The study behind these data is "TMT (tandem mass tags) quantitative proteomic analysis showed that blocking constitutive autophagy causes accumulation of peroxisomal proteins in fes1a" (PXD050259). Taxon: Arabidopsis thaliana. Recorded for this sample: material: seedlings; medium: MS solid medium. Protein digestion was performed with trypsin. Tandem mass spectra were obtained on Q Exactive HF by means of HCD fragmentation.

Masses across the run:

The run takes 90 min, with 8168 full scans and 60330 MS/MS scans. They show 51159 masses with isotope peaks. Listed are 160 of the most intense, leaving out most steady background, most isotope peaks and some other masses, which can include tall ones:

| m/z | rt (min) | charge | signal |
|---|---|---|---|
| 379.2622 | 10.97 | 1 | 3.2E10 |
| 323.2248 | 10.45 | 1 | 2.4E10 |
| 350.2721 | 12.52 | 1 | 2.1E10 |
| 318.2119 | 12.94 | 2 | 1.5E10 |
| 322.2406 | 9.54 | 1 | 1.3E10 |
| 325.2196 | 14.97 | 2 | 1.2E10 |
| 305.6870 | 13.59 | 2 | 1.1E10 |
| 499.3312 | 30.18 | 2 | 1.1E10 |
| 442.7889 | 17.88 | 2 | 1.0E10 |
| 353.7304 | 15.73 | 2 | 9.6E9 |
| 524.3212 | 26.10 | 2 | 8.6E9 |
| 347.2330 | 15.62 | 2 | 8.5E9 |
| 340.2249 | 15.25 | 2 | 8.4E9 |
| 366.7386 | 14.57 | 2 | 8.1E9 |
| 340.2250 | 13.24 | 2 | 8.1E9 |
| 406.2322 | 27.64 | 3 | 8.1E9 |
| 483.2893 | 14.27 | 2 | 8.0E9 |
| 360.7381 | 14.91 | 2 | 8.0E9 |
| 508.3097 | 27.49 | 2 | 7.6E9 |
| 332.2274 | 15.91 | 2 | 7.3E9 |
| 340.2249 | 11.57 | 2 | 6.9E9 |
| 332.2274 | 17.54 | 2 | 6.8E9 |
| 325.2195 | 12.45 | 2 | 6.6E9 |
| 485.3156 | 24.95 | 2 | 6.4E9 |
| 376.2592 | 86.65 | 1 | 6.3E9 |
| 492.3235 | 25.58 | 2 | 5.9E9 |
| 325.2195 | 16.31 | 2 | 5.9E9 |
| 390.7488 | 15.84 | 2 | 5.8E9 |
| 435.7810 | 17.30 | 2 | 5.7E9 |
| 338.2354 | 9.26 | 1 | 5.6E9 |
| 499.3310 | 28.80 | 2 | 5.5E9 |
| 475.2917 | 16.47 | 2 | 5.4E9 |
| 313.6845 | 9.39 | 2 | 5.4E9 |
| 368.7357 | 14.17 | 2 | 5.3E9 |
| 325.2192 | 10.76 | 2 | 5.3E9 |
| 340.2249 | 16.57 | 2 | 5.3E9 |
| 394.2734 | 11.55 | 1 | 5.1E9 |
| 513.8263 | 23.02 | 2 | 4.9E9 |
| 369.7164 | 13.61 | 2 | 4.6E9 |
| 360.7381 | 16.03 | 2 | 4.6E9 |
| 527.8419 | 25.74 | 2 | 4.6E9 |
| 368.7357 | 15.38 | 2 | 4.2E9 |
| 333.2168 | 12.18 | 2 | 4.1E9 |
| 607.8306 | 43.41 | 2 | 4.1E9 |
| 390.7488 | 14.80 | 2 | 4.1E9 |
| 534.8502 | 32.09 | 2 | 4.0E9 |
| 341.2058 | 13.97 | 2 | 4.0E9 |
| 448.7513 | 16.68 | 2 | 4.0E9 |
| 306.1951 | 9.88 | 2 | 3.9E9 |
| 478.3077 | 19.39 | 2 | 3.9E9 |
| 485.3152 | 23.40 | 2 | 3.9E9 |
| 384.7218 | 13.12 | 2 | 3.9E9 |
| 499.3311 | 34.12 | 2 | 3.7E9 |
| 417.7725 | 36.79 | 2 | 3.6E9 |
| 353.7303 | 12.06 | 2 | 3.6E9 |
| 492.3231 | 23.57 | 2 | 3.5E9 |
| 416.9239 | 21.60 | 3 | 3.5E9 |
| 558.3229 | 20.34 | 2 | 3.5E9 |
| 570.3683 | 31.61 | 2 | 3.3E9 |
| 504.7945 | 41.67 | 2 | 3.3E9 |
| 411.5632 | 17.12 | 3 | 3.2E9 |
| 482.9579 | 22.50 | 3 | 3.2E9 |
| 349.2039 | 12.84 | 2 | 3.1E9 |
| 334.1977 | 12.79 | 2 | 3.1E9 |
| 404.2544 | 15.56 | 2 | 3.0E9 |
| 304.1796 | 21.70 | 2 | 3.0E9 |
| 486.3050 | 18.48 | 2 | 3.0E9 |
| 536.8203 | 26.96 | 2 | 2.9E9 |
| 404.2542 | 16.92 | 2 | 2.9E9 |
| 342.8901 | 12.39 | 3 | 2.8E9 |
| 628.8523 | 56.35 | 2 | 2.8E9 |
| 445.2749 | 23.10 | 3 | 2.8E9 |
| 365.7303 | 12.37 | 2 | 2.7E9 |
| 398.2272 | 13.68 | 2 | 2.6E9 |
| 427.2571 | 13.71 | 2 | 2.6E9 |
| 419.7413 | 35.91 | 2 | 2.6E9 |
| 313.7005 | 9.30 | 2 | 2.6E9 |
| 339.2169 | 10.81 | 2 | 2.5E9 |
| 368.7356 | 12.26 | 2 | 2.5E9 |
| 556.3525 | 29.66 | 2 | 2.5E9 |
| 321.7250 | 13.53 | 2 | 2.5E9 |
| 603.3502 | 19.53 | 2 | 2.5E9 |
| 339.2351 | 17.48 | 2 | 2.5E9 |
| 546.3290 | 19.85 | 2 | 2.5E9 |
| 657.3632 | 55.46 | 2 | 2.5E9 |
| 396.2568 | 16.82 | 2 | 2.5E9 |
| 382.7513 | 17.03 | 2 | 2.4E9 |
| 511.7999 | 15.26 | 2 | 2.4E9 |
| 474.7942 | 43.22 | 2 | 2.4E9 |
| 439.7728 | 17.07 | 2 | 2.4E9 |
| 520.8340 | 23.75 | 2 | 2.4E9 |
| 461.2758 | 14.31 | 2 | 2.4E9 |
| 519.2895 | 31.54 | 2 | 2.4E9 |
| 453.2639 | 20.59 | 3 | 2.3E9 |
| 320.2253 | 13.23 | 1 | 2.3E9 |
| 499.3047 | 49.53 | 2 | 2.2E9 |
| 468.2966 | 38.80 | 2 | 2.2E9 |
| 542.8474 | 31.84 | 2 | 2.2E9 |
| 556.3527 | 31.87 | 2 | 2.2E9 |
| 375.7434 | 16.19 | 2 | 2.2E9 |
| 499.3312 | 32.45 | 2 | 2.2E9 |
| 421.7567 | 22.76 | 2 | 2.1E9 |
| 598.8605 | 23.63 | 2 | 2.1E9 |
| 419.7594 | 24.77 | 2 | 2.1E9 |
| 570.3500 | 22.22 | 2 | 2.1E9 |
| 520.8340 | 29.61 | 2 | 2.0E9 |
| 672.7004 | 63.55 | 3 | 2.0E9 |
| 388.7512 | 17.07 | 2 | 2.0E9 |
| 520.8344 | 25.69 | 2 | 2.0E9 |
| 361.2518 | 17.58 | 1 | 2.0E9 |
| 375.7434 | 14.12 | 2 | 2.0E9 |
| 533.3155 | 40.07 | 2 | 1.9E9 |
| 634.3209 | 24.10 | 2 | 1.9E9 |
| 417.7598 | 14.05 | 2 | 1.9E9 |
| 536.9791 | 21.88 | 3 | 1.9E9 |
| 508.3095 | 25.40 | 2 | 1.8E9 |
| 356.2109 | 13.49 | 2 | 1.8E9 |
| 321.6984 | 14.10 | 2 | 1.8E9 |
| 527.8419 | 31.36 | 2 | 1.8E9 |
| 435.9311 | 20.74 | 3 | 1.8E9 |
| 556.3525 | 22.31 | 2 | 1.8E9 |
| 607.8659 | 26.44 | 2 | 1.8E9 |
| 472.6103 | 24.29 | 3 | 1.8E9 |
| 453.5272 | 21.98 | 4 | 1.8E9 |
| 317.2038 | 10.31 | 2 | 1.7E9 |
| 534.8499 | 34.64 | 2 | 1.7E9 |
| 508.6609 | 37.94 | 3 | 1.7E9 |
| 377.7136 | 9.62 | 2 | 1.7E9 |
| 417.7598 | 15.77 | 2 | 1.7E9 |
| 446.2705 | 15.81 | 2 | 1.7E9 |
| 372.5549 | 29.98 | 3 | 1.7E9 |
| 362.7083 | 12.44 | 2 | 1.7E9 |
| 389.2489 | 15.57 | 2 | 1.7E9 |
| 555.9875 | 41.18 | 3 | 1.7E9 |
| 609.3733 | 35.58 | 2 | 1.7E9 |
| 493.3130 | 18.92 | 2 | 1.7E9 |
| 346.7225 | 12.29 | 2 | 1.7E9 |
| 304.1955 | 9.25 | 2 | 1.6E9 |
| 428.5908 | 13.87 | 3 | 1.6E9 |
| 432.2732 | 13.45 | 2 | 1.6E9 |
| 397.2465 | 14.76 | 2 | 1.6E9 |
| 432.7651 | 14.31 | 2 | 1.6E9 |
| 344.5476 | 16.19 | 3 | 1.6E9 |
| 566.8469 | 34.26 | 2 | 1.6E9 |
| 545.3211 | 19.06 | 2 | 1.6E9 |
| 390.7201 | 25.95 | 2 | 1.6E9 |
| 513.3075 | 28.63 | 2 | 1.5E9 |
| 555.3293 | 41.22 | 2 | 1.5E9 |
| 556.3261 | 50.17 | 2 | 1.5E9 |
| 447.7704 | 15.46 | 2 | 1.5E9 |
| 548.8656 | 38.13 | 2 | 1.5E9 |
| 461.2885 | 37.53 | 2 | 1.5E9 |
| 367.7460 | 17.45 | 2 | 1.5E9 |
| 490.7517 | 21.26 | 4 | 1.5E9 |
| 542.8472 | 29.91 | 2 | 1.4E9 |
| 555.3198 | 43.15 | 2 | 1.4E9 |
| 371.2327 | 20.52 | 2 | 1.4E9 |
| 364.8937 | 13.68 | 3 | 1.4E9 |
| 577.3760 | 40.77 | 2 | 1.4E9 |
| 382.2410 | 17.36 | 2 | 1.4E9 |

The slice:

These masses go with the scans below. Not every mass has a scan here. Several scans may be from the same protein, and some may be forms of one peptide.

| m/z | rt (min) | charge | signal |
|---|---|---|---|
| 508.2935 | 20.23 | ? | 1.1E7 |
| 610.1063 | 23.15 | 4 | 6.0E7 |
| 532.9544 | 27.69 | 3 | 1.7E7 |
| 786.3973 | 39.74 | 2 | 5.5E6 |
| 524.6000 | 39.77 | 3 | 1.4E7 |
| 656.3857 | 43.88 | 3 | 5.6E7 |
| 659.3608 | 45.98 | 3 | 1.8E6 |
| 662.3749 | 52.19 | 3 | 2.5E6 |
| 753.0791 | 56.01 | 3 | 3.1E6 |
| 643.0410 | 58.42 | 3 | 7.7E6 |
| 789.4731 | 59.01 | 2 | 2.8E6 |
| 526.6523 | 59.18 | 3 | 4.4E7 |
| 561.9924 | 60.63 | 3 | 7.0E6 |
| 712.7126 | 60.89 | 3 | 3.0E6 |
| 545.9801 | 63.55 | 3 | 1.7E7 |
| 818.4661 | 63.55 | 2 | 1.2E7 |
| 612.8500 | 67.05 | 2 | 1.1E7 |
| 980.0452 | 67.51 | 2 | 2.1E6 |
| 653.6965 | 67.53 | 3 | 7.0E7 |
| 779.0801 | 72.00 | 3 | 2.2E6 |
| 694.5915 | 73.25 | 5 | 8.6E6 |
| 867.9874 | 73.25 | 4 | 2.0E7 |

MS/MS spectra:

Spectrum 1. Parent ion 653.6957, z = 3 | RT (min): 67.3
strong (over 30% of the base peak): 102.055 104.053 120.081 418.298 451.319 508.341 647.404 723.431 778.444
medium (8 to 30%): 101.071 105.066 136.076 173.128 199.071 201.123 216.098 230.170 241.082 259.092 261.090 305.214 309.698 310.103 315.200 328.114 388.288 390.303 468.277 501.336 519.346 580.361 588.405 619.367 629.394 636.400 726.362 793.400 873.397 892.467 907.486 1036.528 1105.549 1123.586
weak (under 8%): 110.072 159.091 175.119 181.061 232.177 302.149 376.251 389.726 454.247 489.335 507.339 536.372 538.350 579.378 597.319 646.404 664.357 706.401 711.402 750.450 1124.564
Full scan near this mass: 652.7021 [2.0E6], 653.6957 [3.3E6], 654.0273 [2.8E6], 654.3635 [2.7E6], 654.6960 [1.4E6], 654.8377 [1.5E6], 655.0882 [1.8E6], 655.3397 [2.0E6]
Rank 1: [TMTpro]-ITQMEESISQGK[TMTpro] [0.99]
Source protein: hypothetical protein (At1g27090, A0A178W3A8)
Matched peaks: 101.071 immonium Q, 102.055 immonium E, 104.053 immonium M, 173.128 internal SI-28, 201.123 internal SI, 216.098 internal SQ, 241.082 internal EE-18, 259.092 internal EE, 261.090 internal ME, 305.214 intact tag, 390.303 a1, 418.298 b1, 451.319 y1, 501.336 b2-18, 508.341 y2, 519.346 b2, 619.367 y3-17, 629.394 b3-18, 636.400 y3, 647.404 b3, 706.401 y4-17, 723.431 y4, 750.450 a4, 778.444 b4, 907.486 b5, 1036.528 b6, 1105.549 b7-18

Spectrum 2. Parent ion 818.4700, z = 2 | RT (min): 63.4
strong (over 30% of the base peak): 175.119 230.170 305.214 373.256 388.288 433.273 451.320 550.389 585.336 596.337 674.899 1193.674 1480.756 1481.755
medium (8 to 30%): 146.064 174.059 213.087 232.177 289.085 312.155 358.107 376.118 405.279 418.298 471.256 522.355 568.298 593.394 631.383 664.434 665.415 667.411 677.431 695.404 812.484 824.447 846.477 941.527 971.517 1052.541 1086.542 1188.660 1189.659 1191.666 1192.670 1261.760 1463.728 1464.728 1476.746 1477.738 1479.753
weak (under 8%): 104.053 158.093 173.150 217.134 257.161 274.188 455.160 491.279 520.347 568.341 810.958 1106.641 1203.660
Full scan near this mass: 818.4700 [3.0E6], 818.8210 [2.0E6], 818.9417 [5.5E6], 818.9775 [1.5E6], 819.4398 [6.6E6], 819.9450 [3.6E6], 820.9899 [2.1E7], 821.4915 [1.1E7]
Rank 1: [TMTpro]-QYVEFDVK[TMTpro] [0.99]
Source protein: Reticulon-like protein B3 (RTNLB3, Q9SH59)
Matched peaks: 305.214 intact tag, 405.279 a1, 433.273 b1, 451.320 y1, 550.389 y2, 568.341 a2, 596.337 b2, 665.415 y3, 667.411 a3, 695.404 b3, 812.484 y4, 824.447 b4, 941.527 y5, 971.517 b5, 1086.542 b6, 1203.660 y7

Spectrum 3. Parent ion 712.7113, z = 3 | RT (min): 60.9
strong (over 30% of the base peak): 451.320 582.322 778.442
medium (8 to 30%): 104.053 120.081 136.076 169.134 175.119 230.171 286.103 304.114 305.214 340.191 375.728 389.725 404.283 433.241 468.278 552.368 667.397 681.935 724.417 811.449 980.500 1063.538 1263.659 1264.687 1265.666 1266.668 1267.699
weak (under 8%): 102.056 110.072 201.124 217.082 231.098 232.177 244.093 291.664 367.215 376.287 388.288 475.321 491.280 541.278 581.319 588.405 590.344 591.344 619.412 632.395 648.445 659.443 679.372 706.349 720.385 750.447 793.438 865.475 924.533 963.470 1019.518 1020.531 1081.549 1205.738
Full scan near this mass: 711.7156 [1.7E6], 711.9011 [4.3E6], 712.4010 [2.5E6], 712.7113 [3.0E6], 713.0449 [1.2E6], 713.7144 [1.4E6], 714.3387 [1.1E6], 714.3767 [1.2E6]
Rank 1: [TMTpro]-YNPVSDTMISGDTK[TMTpro] [0.99]
Source protein: Peptidyl-prolyl cis-trans isomerase CYP71 (CYP71, Q8W4D0)
Matched peaks: 104.053 immonium M, 136.076 immonium Y, 201.124 internal IS, 217.082 internal DT, 286.103 internal SDT-18, 304.114 internal SDT, 305.214 intact tag, 451.320 y1, 468.278 b1, 552.368 y2, 582.322 b2, 667.397 y3, 679.372 b3, 724.417 y4, 750.447 a4, 778.442 b4, 793.438 y5-18, 811.449 y5, 865.475 b5, 924.533 y6, 963.470 b6-17, 980.500 b6, 1063.538 b7-18, 1081.549 b7

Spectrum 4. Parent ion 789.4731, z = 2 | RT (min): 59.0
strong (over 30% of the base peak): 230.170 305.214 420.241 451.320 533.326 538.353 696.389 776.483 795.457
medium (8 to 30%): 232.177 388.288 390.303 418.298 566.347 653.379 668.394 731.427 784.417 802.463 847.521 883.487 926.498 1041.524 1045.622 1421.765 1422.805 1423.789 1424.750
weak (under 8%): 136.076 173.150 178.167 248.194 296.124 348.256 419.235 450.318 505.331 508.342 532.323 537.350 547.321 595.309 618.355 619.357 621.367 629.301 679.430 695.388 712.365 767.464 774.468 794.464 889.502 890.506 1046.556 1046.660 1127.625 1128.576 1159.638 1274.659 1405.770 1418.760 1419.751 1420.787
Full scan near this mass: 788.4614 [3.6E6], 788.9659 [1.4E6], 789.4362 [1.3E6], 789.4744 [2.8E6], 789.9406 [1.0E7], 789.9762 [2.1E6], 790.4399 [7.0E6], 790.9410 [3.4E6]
Rank 1: [TMTpro]-IDPTAPLDK[TMTpro] [0.99]
Source protein: Alcohol dehydrogenase class-3 (ADH2, Q96533)
Matched peaks: 305.214 intact tag, 390.303 a1, 418.298 b1, 451.320 y1, 505.331 a2, 533.326 b2, 566.347 y2, 595.309 internal PTAPLD, 679.430 y3, 731.427 b4, 774.468 a5, 776.483 y4, 802.463 b5, 847.521 y5, 1045.622 y7, 1127.625 b8
Probable second peptide in the scan: [TMTpro]-DIYVMDSK[TMTpro], charge 2, m/z 789.94; its peaks: 538.353 y2, 653.379 y3, 696.389 b3, 784.417 y4, 795.457 b4, 883.487 y5, 926.498 b5, 1041.524 b6, 1046.556 y6, 1159.638 y7

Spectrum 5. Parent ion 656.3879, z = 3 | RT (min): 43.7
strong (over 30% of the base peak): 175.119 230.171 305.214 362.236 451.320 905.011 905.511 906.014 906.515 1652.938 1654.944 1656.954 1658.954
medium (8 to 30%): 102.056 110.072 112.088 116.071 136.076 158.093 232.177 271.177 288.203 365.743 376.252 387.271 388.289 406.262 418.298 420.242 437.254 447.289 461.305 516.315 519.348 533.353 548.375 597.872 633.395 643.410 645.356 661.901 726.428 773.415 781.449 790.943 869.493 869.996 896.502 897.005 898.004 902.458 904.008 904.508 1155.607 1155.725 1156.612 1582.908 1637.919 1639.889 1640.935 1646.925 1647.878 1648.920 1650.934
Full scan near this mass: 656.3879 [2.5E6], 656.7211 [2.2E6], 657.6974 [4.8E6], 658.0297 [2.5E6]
Rank 1: [TMTpro]-TLNK[TMTpro]EQEEVLR [0.99]
Source protein: hypothetical protein (At1g27090, A0A178W3A8)
Matched peaks: 102.056 immonium E, 112.088 immonium R-17, 158.093 y1-17, 175.119 y1, 271.177 y2-17, 288.203 y2, 305.214 intact tag, 387.271 y3, 406.262 b1, 516.315 y4, 519.348 b2, 533.353 b4^2+, 597.872 b5^2+, 633.395 b3, 645.356 y5, 661.901 b6^2+, 726.428 b7^2+, 773.415 y6, 781.449 y10^2+, 790.943 b8^2+, 902.458 y7

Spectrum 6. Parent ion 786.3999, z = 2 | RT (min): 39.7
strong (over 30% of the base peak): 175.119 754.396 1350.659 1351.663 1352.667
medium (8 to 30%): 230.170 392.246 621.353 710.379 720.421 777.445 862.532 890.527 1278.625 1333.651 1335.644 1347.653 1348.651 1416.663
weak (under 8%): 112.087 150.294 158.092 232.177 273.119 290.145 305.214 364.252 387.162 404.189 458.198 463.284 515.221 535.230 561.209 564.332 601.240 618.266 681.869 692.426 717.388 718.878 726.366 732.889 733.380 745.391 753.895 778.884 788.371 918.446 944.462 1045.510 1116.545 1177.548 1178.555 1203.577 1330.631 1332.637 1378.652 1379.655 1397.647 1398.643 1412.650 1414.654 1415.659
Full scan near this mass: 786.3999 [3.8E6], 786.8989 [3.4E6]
Rank 1: [TMTpro]-SATGVGIM[Oxidation]MNDR [0.95]
Source protein: Alcohol dehydrogenase class-3 (ADH2, Q96533)
Matched peaks: 112.087 immonium R-17, 158.092 y1-17, 175.119 y1, 273.119 y2-17, 290.145 y2, 305.214 intact tag, 364.252 a1, 387.162 y3-17, 392.246 b1, 404.189 y3, 463.284 b2, 535.230 y4, 564.332 b3, 618.266 y5-64, 621.353 b4, 692.426 a5, 720.421 b5, 754.396 precursor-64^2+, 777.445 b6, 788.371 y7-64, 862.532 a7, 890.527 b7, 944.462 y9-64, 1045.510 y10-64, 1116.545 y11-64, 1379.655 b11-18

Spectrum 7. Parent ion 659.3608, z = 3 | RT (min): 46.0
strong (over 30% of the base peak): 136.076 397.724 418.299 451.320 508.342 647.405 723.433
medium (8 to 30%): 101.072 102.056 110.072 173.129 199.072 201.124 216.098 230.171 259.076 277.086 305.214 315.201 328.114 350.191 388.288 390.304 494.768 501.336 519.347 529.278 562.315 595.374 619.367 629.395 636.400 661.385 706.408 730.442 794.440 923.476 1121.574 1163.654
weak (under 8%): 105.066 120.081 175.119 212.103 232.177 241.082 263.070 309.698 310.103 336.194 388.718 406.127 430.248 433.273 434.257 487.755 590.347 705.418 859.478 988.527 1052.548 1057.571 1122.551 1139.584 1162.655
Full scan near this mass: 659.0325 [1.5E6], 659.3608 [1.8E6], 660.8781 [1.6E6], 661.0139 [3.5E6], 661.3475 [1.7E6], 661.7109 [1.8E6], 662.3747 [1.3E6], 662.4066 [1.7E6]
Rank 1: [TMTpro]-ITQM[Oxidation]EESISQGK[TMTpro] isolated at M+1 [0.99]
Source protein: hypothetical protein (At1g27090, A0A178W3A8)
Matched peaks: 101.072 immonium Q, 102.056 immonium E, 173.129 internal SI-28, 201.124 internal SI, 216.098 internal SQ, 259.076 internal M[Oxidation]E-18, 277.086 internal M[Oxidation]E, 305.214 intact tag, 390.304 a1, 406.127 internal M[Oxidation]EE, 418.299 b1, 451.320 y1, 501.336 b2-18, 508.342 y2, 519.347 b2, 629.395 b3-18, 636.400 y3, 647.405 b3, 705.418 y4-18, 706.408 y4-17, 723.433 y4, 730.442 b4-64, 794.440 b4, 923.476 b5, 988.527 b6-64

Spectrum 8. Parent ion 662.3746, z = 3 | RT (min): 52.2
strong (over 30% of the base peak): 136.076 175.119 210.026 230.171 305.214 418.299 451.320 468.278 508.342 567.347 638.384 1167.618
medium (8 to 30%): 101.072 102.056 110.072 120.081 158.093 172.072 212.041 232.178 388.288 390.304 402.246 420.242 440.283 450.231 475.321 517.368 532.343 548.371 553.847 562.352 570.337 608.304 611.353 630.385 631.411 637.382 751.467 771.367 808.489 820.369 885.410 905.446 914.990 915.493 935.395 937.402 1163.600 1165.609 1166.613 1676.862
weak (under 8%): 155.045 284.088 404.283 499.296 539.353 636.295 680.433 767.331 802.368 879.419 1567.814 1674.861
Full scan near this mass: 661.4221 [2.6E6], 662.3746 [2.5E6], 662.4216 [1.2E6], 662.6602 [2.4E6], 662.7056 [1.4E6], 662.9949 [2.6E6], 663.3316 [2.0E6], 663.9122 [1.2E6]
Rank 1: [TMTpro]-IC[Carbamidomethyl]ADDSVAELK[TMTpro]R [0.40]
Source protein: Ubiquitin-like domain-containing CTD phosphatase (At4g06599, Q8W3M6), if the peptide is right
Matched peaks: 102.056 immonium E, 158.093 y1-17, 175.119 y1, 305.214 intact tag, 390.304 a1, 418.299 b1, 553.847 y7^2+, 611.353 y8^2+, 879.419 b5, 1567.814 y11

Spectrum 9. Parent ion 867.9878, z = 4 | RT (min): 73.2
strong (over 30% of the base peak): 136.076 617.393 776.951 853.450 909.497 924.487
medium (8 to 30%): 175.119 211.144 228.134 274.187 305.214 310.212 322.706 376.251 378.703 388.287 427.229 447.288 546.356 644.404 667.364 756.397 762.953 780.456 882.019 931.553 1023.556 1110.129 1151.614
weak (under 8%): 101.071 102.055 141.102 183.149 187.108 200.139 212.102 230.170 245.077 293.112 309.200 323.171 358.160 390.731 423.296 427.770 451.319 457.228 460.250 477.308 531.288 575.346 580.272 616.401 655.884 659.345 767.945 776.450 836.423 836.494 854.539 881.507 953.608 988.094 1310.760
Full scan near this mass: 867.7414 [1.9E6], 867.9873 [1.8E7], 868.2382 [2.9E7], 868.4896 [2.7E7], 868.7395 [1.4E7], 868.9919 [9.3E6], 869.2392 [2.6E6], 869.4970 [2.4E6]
Rank 1: [TMTpro]-AAVAYEPNK[TMTpro]PLVIEDVQVAPPQAGEVR [0.99]
Source protein: Alcohol dehydrogenase class-3 (ADH2, Q96533)
Matched peaks: 101.071 immonium Q, 102.055 immonium E, 136.076 immonium Y, 175.119 y1, 183.149 internal PL-28, 200.139 internal VQ-28, 211.144 internal PL, 212.102 internal PN, 228.134 internal VQ, 245.077 internal ED, 274.187 y2, 293.112 internal YE, 305.214 intact tag, 310.212 internal PLV, 323.171 internal PPQ, 358.160 internal IED, 376.251 b1, 378.703 y7^2+, 423.296 internal PLVI, 427.229 y8^2+, 447.288 b2, 457.228 internal VIED, 460.250 y4, 531.288 y5, 546.356 b3, 580.272 internal PPQAGE, 617.393 b4, 644.404 internal PNK[TMTpro], 659.345 y6, 667.364 internal PLVIED, 756.397 y7, 767.945 b9-18^2+, 776.951 b9^2+, 780.456 b5, 836.423 y8-17, 853.450 y8, 854.539 internal PNK[TMTpro]PL, 881.507 a6, 882.019 b11^2+, 909.497 b6, 924.487 y9, 931.553 b12^2+, 953.608 internal PNK[TMTpro]PLV, 988.094 b13^2+, 1023.556 y10, 1110.129 b15^2+, 1151.614 y11

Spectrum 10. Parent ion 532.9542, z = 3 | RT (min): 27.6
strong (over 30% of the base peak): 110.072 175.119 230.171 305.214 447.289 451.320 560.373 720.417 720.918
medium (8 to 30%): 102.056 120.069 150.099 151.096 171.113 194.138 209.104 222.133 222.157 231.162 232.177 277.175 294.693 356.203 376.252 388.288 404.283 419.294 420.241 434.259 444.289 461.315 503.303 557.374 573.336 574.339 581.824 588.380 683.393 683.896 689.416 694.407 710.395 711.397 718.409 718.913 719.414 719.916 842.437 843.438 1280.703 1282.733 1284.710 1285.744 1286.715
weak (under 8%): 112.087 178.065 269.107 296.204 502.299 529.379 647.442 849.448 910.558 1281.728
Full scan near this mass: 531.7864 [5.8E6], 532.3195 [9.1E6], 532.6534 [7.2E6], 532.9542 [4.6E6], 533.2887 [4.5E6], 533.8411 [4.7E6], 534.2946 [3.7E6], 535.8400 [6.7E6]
Rank 1: [TMTpro]-AALEC[Carbamidomethyl]C[Carbamidomethyl]HK[TMTpro] [0.99]
Source protein: Alcohol dehydrogenase class-3 (ADH2, Q96533)
Matched peaks: 102.056 immonium E, 110.072 immonium H, 294.693 y2^2+, 305.214 intact tag, 376.252 b1, 419.294 a2, 447.289 b2, 451.320 y1, 560.373 b3, 588.380 y2, 689.416 b4, 849.448 b5

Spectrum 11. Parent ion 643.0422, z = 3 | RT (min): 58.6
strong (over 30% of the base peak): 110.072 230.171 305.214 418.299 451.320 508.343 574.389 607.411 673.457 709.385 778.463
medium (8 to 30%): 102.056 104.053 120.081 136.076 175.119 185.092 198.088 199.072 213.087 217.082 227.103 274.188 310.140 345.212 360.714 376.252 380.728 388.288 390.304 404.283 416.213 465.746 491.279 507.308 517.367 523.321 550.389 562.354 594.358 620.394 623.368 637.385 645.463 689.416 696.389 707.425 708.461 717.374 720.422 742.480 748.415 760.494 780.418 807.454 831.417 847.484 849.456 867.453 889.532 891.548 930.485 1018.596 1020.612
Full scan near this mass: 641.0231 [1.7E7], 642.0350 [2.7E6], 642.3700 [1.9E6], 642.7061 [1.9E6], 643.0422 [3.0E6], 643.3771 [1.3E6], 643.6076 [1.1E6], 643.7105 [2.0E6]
Rank 1: [TMTpro]-TTISAIEVSPDGK[TMTpro] isolated at M+1 [0.99]
Source protein: Peptidyl-prolyl cis-trans isomerase CYP71 (CYP71, Q8W4D0)
Matched peaks: 102.056 immonium E, 305.214 intact tag, 360.714 y4^2+, 451.320 y1, 507.308 b2, 508.343 y2, 620.394 b3, 623.368 y3, 689.416 b4-18, 707.425 b4, 720.422 y4, 778.463 b5, 807.454 y5, 891.548 b6

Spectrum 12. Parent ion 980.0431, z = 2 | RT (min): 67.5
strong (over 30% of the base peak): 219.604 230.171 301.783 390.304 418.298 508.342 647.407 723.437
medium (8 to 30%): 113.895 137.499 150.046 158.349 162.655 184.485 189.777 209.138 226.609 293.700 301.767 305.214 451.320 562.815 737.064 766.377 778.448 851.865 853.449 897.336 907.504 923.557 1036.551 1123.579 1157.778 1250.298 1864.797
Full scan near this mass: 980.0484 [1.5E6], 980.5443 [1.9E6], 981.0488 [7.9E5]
The same neutral mass as scan 1, in a different charge state and at about the same time. Shared peaks include scan 1's b1, b3, b4, b5, b6, y1, y2 and y4.
Rank 1: [TMTpro]-ITQMEESISQGK[TMTpro] [0.99]
Source protein: hypothetical protein (At1g27090, A0A178W3A8)
Matched peaks: 305.214 intact tag, 390.304 a1, 418.298 b1, 451.320 y1, 508.342 y2, 647.407 b3, 723.437 y4, 778.448 b4, 907.504 b5, 923.557 y6, 1036.551 b6, 1123.579 b7

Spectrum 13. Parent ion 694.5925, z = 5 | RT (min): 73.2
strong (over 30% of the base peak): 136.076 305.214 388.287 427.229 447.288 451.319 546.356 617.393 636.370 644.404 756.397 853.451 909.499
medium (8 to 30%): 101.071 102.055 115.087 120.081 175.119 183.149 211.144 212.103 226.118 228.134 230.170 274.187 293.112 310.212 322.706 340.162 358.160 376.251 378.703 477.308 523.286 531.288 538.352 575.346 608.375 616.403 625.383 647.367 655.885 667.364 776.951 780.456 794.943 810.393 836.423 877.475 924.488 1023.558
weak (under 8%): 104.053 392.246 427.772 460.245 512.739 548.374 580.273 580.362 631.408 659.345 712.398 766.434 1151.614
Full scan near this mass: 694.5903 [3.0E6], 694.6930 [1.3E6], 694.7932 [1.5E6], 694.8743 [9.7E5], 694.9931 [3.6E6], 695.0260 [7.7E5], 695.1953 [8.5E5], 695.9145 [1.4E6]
The same neutral mass as scan 9, in a different charge state and at about the same time. Shared peaks include that scan's y6, y7, y7^2+, y8, y8^2+, y9, y10 and y11.
Rank 1: [TMTpro]-AAVAYEPNK[TMTpro]PLVIEDVQVAPPQAGEVR [0.99]
Source protein: Alcohol dehydrogenase class-3 (ADH2, Q96533)
Matched peaks: 101.071 immonium Q, 102.055 immonium E, 136.076 immonium Y, 175.119 y1, 183.149 internal PL-28, 211.144 internal PL, 212.103 internal PN, 226.118 internal PQ, 228.134 internal VQ, 274.187 y2, 293.112 internal YE, 305.214 intact tag, 310.212 internal PLV, 358.160 internal IED, 376.251 b1, 378.703 y7^2+, 427.229 y8^2+, 447.288 b2, 531.288 y5, 546.356 b3, 580.273 internal PPQAGE, 617.393 b4, 644.404 internal PNK[TMTpro], 659.345 y6, 667.364 internal PLVIED, 756.397 y7, 776.951 b9^2+, 780.456 b5, 836.423 y8-17, 853.451 y8, 909.499 b6, 924.488 y9, 1023.558 y10, 1151.614 y11

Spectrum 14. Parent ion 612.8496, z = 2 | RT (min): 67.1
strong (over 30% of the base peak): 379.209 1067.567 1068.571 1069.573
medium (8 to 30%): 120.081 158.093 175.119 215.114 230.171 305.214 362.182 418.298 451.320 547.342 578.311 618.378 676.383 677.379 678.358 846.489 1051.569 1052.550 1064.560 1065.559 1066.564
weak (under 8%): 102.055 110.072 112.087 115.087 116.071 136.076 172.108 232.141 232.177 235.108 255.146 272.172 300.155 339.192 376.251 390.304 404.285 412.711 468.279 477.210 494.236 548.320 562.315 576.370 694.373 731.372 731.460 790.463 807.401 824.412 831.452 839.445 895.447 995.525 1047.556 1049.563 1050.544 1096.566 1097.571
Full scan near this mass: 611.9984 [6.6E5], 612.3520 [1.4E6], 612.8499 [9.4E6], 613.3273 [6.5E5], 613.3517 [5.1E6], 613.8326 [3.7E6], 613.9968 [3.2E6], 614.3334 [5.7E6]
Rank 1: [TMTpro]-LEAIDFGR [0.99]
Source protein: Peptidyl-prolyl cis-trans isomerase CYP71 (CYP71, Q8W4D0)
Matched peaks: 102.055 immonium E, 112.087 immonium R-17, 120.081 immonium F, 158.093 y1-17, 175.119 y1, 215.114 y2-17, 232.141 y2, 300.155 internal AID, 305.214 intact tag, 362.182 y3-17, 379.209 y3, 390.304 a1, 418.298 b1, 477.210 y4-17, 494.236 y4, 547.342 b2, 618.378 b3, 678.358 y6, 731.460 b4, 807.401 y7, 846.489 b5

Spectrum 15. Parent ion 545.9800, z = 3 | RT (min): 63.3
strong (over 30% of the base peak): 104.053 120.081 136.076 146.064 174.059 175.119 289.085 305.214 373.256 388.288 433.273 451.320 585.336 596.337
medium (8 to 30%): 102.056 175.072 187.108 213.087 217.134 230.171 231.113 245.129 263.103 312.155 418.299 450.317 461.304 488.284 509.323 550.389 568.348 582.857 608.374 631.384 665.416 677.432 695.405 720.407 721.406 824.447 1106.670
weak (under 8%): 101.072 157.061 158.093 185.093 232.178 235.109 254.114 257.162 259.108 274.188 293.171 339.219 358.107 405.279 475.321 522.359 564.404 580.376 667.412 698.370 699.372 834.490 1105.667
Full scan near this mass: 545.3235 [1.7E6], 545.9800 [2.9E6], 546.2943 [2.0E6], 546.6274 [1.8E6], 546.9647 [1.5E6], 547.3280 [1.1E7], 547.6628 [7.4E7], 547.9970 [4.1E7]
The same neutral mass as scan 2, at another charge and at about the same time. Recurring here: that scan's b1, b2, b3, b4, y1, y2 and y3.
Rank 1: [TMTpro]-QYVEFDVK[TMTpro] [0.99]
Source protein: Reticulon-like protein B3 (RTNLB3, Q9SH59)
Matched peaks: 101.072 immonium Q, 102.056 immonium E, 120.081 immonium F, 136.076 immonium Y, 305.214 intact tag, 405.279 a1, 433.273 b1, 451.320 y1, 550.389 y2, 568.348 a2, 596.337 b2, 665.416 y3, 667.412 a3, 695.405 b3, 824.447 b4

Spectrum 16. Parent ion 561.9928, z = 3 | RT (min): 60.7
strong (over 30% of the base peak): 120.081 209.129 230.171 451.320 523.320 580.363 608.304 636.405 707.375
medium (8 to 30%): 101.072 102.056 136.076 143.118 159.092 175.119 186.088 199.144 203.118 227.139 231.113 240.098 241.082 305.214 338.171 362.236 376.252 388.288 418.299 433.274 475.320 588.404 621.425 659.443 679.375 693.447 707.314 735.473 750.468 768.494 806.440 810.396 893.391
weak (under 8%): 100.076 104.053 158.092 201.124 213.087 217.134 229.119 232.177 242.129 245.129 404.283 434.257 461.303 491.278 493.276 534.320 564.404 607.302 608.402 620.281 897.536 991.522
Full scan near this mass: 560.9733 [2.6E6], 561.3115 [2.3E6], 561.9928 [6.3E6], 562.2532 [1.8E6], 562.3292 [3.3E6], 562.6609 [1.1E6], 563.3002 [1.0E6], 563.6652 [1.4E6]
Rank 1: [TMTpro]-GMDVVQGIEK[TMTpro] [0.99]
Source protein: Peptidyl-prolyl cis-trans isomerase CYP71 (CYP71, Q8W4D0)
Matched peaks: 101.072 immonium Q, 102.056 immonium E, 104.053 immonium M, 305.214 intact tag, 362.236 b1, 451.320 y1, 493.276 b2, 580.363 y2, 608.304 b3, 679.375 a4, 693.447 y3, 707.375 b4, 750.468 y4, 806.440 b5, 991.522 b7

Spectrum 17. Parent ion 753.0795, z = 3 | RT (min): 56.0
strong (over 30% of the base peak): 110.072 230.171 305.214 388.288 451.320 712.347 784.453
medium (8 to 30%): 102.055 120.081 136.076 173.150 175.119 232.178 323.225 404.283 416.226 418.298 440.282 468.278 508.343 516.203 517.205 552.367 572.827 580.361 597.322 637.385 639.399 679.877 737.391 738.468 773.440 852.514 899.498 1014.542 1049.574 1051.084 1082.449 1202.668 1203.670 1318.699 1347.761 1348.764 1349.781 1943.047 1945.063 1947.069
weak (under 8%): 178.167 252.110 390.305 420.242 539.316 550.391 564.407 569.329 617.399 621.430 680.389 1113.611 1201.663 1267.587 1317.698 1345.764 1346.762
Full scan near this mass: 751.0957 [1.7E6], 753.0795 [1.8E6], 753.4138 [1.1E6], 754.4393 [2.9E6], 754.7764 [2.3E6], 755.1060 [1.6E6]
Rank 1: [TMTpro]-YEDK[TMTpro]VDDFGEK[TMTpro] [0.99]
Source protein: Reticulon-like protein B3 (RTNLB3, Q9SH59)
Matched peaks: 102.055 immonium E, 120.081 immonium F, 136.076 immonium Y, 305.214 intact tag, 440.282 a1, 451.320 y1, 468.278 b1, 569.329 a2, 572.827 b4^2+, 580.361 y2, 597.322 b2, 637.385 y3, 679.877 b6^2+, 712.347 b3, 737.391 b7^2+, 773.440 y8^2+, 784.453 y4

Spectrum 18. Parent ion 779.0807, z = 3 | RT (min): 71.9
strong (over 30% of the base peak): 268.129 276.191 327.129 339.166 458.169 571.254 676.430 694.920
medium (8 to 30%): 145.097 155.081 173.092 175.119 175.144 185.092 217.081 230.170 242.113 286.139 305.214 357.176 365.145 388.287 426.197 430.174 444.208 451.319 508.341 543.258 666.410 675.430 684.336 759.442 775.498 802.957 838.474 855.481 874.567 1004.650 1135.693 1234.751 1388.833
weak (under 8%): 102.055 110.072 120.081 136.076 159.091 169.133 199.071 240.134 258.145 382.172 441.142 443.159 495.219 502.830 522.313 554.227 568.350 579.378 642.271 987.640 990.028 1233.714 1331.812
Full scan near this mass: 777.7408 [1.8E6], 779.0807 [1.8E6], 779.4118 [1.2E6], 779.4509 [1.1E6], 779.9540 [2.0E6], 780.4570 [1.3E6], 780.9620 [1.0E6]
Rank 1: [Acetyl]-AATASSEASEGPVMGLINK[TMTpro]R [0.99]
Source protein: hypothetical protein (At1g27090, A0A178W3A8)
Matched peaks: 102.055 immonium E, 175.119 y1, 185.092 b2, 258.145 a3, 268.129 b3-18, 286.139 b3, 305.214 intact tag, 339.166 b4-18, 357.176 b4, 426.197 b5-18, 444.208 b5, 502.830 y6^2+, 568.350 y7^2+, 642.271 b7-18, 666.410 y9^2+, 694.920 y10^2+, 759.442 y11^2+, 802.957 y12^2+, 838.474 y13^2+, 990.028 y16^2+, 1004.650 y6, 1135.693 y7, 1234.751 y8, 1331.812 y9, 1388.833 y10

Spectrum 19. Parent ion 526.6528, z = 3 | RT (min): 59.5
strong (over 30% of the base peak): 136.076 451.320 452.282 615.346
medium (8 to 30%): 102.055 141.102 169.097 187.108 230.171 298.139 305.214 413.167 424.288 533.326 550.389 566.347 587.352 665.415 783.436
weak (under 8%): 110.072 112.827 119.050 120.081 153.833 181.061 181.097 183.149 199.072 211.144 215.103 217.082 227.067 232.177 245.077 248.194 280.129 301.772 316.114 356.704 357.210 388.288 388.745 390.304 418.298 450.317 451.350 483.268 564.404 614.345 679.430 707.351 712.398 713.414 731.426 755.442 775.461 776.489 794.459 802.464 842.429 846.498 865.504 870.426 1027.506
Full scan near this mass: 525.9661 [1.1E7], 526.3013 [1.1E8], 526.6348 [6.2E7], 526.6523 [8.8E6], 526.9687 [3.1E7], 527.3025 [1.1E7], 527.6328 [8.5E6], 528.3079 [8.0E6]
The same neutral mass as scan 4, at another charge and at about the same time. The peaks in common include scan 4's b1, b2, b4, b5, y1, y2, y3 and y4.
Rank 1: [TMTpro]-IDPTAPLDK[TMTpro] [0.99]
Source protein: Alcohol dehydrogenase class-3 (ADH2, Q96533)
Matched peaks: 305.214 intact tag, 388.745 y4^2+, 390.304 a1, 418.298 b1, 451.320 y1, 533.326 b2, 566.347 y2, 679.430 y3, 713.414 b4-18, 731.426 b4, 776.489 y4, 802.464 b5
Probable second peptide in the scan: [TMTpro]-FYPAEDVK[TMTpro], charge 3, m/z 526.30; its peaks: 550.389 y2, 615.346 b2, 665.415 y3, 712.398 b3, 783.436 b4, 794.459 y4, 1027.506 b6

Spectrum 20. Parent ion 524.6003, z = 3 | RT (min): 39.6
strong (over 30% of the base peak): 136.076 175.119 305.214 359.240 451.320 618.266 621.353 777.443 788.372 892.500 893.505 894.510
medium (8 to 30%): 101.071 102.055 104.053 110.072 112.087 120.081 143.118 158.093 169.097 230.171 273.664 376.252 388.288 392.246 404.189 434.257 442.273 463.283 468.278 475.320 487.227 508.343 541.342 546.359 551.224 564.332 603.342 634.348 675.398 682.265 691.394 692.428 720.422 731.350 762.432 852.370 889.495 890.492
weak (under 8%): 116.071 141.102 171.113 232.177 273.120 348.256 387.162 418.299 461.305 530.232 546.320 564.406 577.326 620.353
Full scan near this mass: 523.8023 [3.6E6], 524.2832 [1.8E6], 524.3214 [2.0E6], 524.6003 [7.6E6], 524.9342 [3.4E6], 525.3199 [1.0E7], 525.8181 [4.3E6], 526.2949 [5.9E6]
The same neutral mass as scan 6, in a different charge state and at about the same time. A modification may sit on another residue here, which would move the fragments between the two sites. Recurring here: that scan's b1, b2, b3, b4, b5, b6, y1 and y3.
Rank 1: [TMTpro]-SATGVGIMM[Oxidation]NDR [0.95]; or [TMTpro]-SATGVGIM[Oxidation]MNDR [0.05]
The doubt is over which residue is modified.
Source protein: Alcohol dehydrogenase class-3 (ADH2, Q96533)
Matched peaks under the best match: 104.053 immonium M, 112.087 immonium R-17, 158.093 y1-17, 175.119 y1, 273.120 y2-17, 305.214 intact tag, 387.162 y3-17, 392.246 b1, 404.189 y3, 463.283 b2, 487.227 y4-64, 546.320 b3-18, 551.224 y4, 564.332 b3, 603.342 b4-18, 618.266 y5-64, 621.353 b4, 682.265 y5, 692.428 a5, 720.422 b5, 731.350 y6-64, 777.443 b6, 788.372 y7-64, 852.370 y7

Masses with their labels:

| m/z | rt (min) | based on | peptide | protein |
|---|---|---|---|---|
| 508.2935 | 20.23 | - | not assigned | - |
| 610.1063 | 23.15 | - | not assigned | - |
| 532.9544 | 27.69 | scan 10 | [TMTpro]-AALEC[Carbamidomethyl]C[Carbamidomethyl]HK[TMTpro] | ADH2 |
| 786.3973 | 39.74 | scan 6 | [TMTpro]-SATGVGIM[Oxidation]MNDR | ADH2 |
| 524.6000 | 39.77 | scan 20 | [TMTpro]-SATGVGIMM[Oxidation]NDR (site uncertain) | ADH2 |
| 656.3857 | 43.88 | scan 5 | [TMTpro]-TLNK[TMTpro]EQEEVLR | hypothetical protein (A0A178W3A8) |
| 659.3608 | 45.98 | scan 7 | [TMTpro]-ITQM[Oxidation]EESISQGK[TMTpro] isolated at M+1 | hypothetical protein (A0A178W3A8) |
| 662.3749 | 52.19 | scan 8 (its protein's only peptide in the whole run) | [TMTpro]-IC[Carbamidomethyl]ADDSVAELK[TMTpro]R (only a guess) | At4g06599, if the peptide is right (rests on one peptide) |
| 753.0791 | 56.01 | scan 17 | [TMTpro]-YEDK[TMTpro]VDDFGEK[TMTpro] | RTNLB3 |
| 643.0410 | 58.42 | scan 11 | [TMTpro]-TTISAIEVSPDGK[TMTpro] isolated at M+1 | CYP71 |
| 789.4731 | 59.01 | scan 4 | [TMTpro]-IDPTAPLDK[TMTpro] | ADH2 |
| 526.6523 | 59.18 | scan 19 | [TMTpro]-IDPTAPLDK[TMTpro] | ADH2 |
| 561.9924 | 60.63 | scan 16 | [TMTpro]-GMDVVQGIEK[TMTpro] | CYP71 |
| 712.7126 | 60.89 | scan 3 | [TMTpro]-YNPVSDTMISGDTK[TMTpro] | CYP71 |
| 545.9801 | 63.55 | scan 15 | [TMTpro]-QYVEFDVK[TMTpro] | RTNLB3 |
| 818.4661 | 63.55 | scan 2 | [TMTpro]-QYVEFDVK[TMTpro] | RTNLB3 |
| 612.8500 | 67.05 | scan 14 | [TMTpro]-LEAIDFGR | CYP71 |
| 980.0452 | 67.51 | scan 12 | [TMTpro]-ITQMEESISQGK[TMTpro] | hypothetical protein (A0A178W3A8) |
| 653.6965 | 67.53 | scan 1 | [TMTpro]-ITQMEESISQGK[TMTpro] | hypothetical protein (A0A178W3A8) |
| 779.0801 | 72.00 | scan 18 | [Acetyl]-AATASSEASEGPVMGLINK[TMTpro]R | hypothetical protein (A0A178W3A8) |
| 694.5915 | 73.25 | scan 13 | [TMTpro]-AAVAYEPNK[TMTpro]PLVIEDVQVAPPQAGEVR | ADH2 |
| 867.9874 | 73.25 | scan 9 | [TMTpro]-AAVAYEPNK[TMTpro]PLVIEDVQVAPPQAGEVR | ADH2 |

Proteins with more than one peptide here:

- Scans 1, 5, 7, 12 and 18: 3 peptides of hypothetical protein (At1g27090, A0A178W3A8). These scans cover residues 2-21 and 32-54 of its 420 residues.
- Scans 2, 15 and 17: 2 peptides of Reticulon-like protein B3 (RTNLB3, Q9SH59). These scans cover residues 209-219 and 227-234 of its 255 residues.
- Scans 3, 11, 14 and 16: 4 peptides of Peptidyl-prolyl cis-trans isomerase CYP71 (CYP71, Q8W4D0). These scans cover residues 211-224, 260-272, 317-324 and 599-608 of its 631 residues.
- Scans 4, 6, 9, 10, 13, 19 and 20: 4 peptides of Alcohol dehydrogenase class-3 (ADH2, Q96533). These scans cover residues 12-38, 118-129, 163-171 and 280-287 of its 379 residues.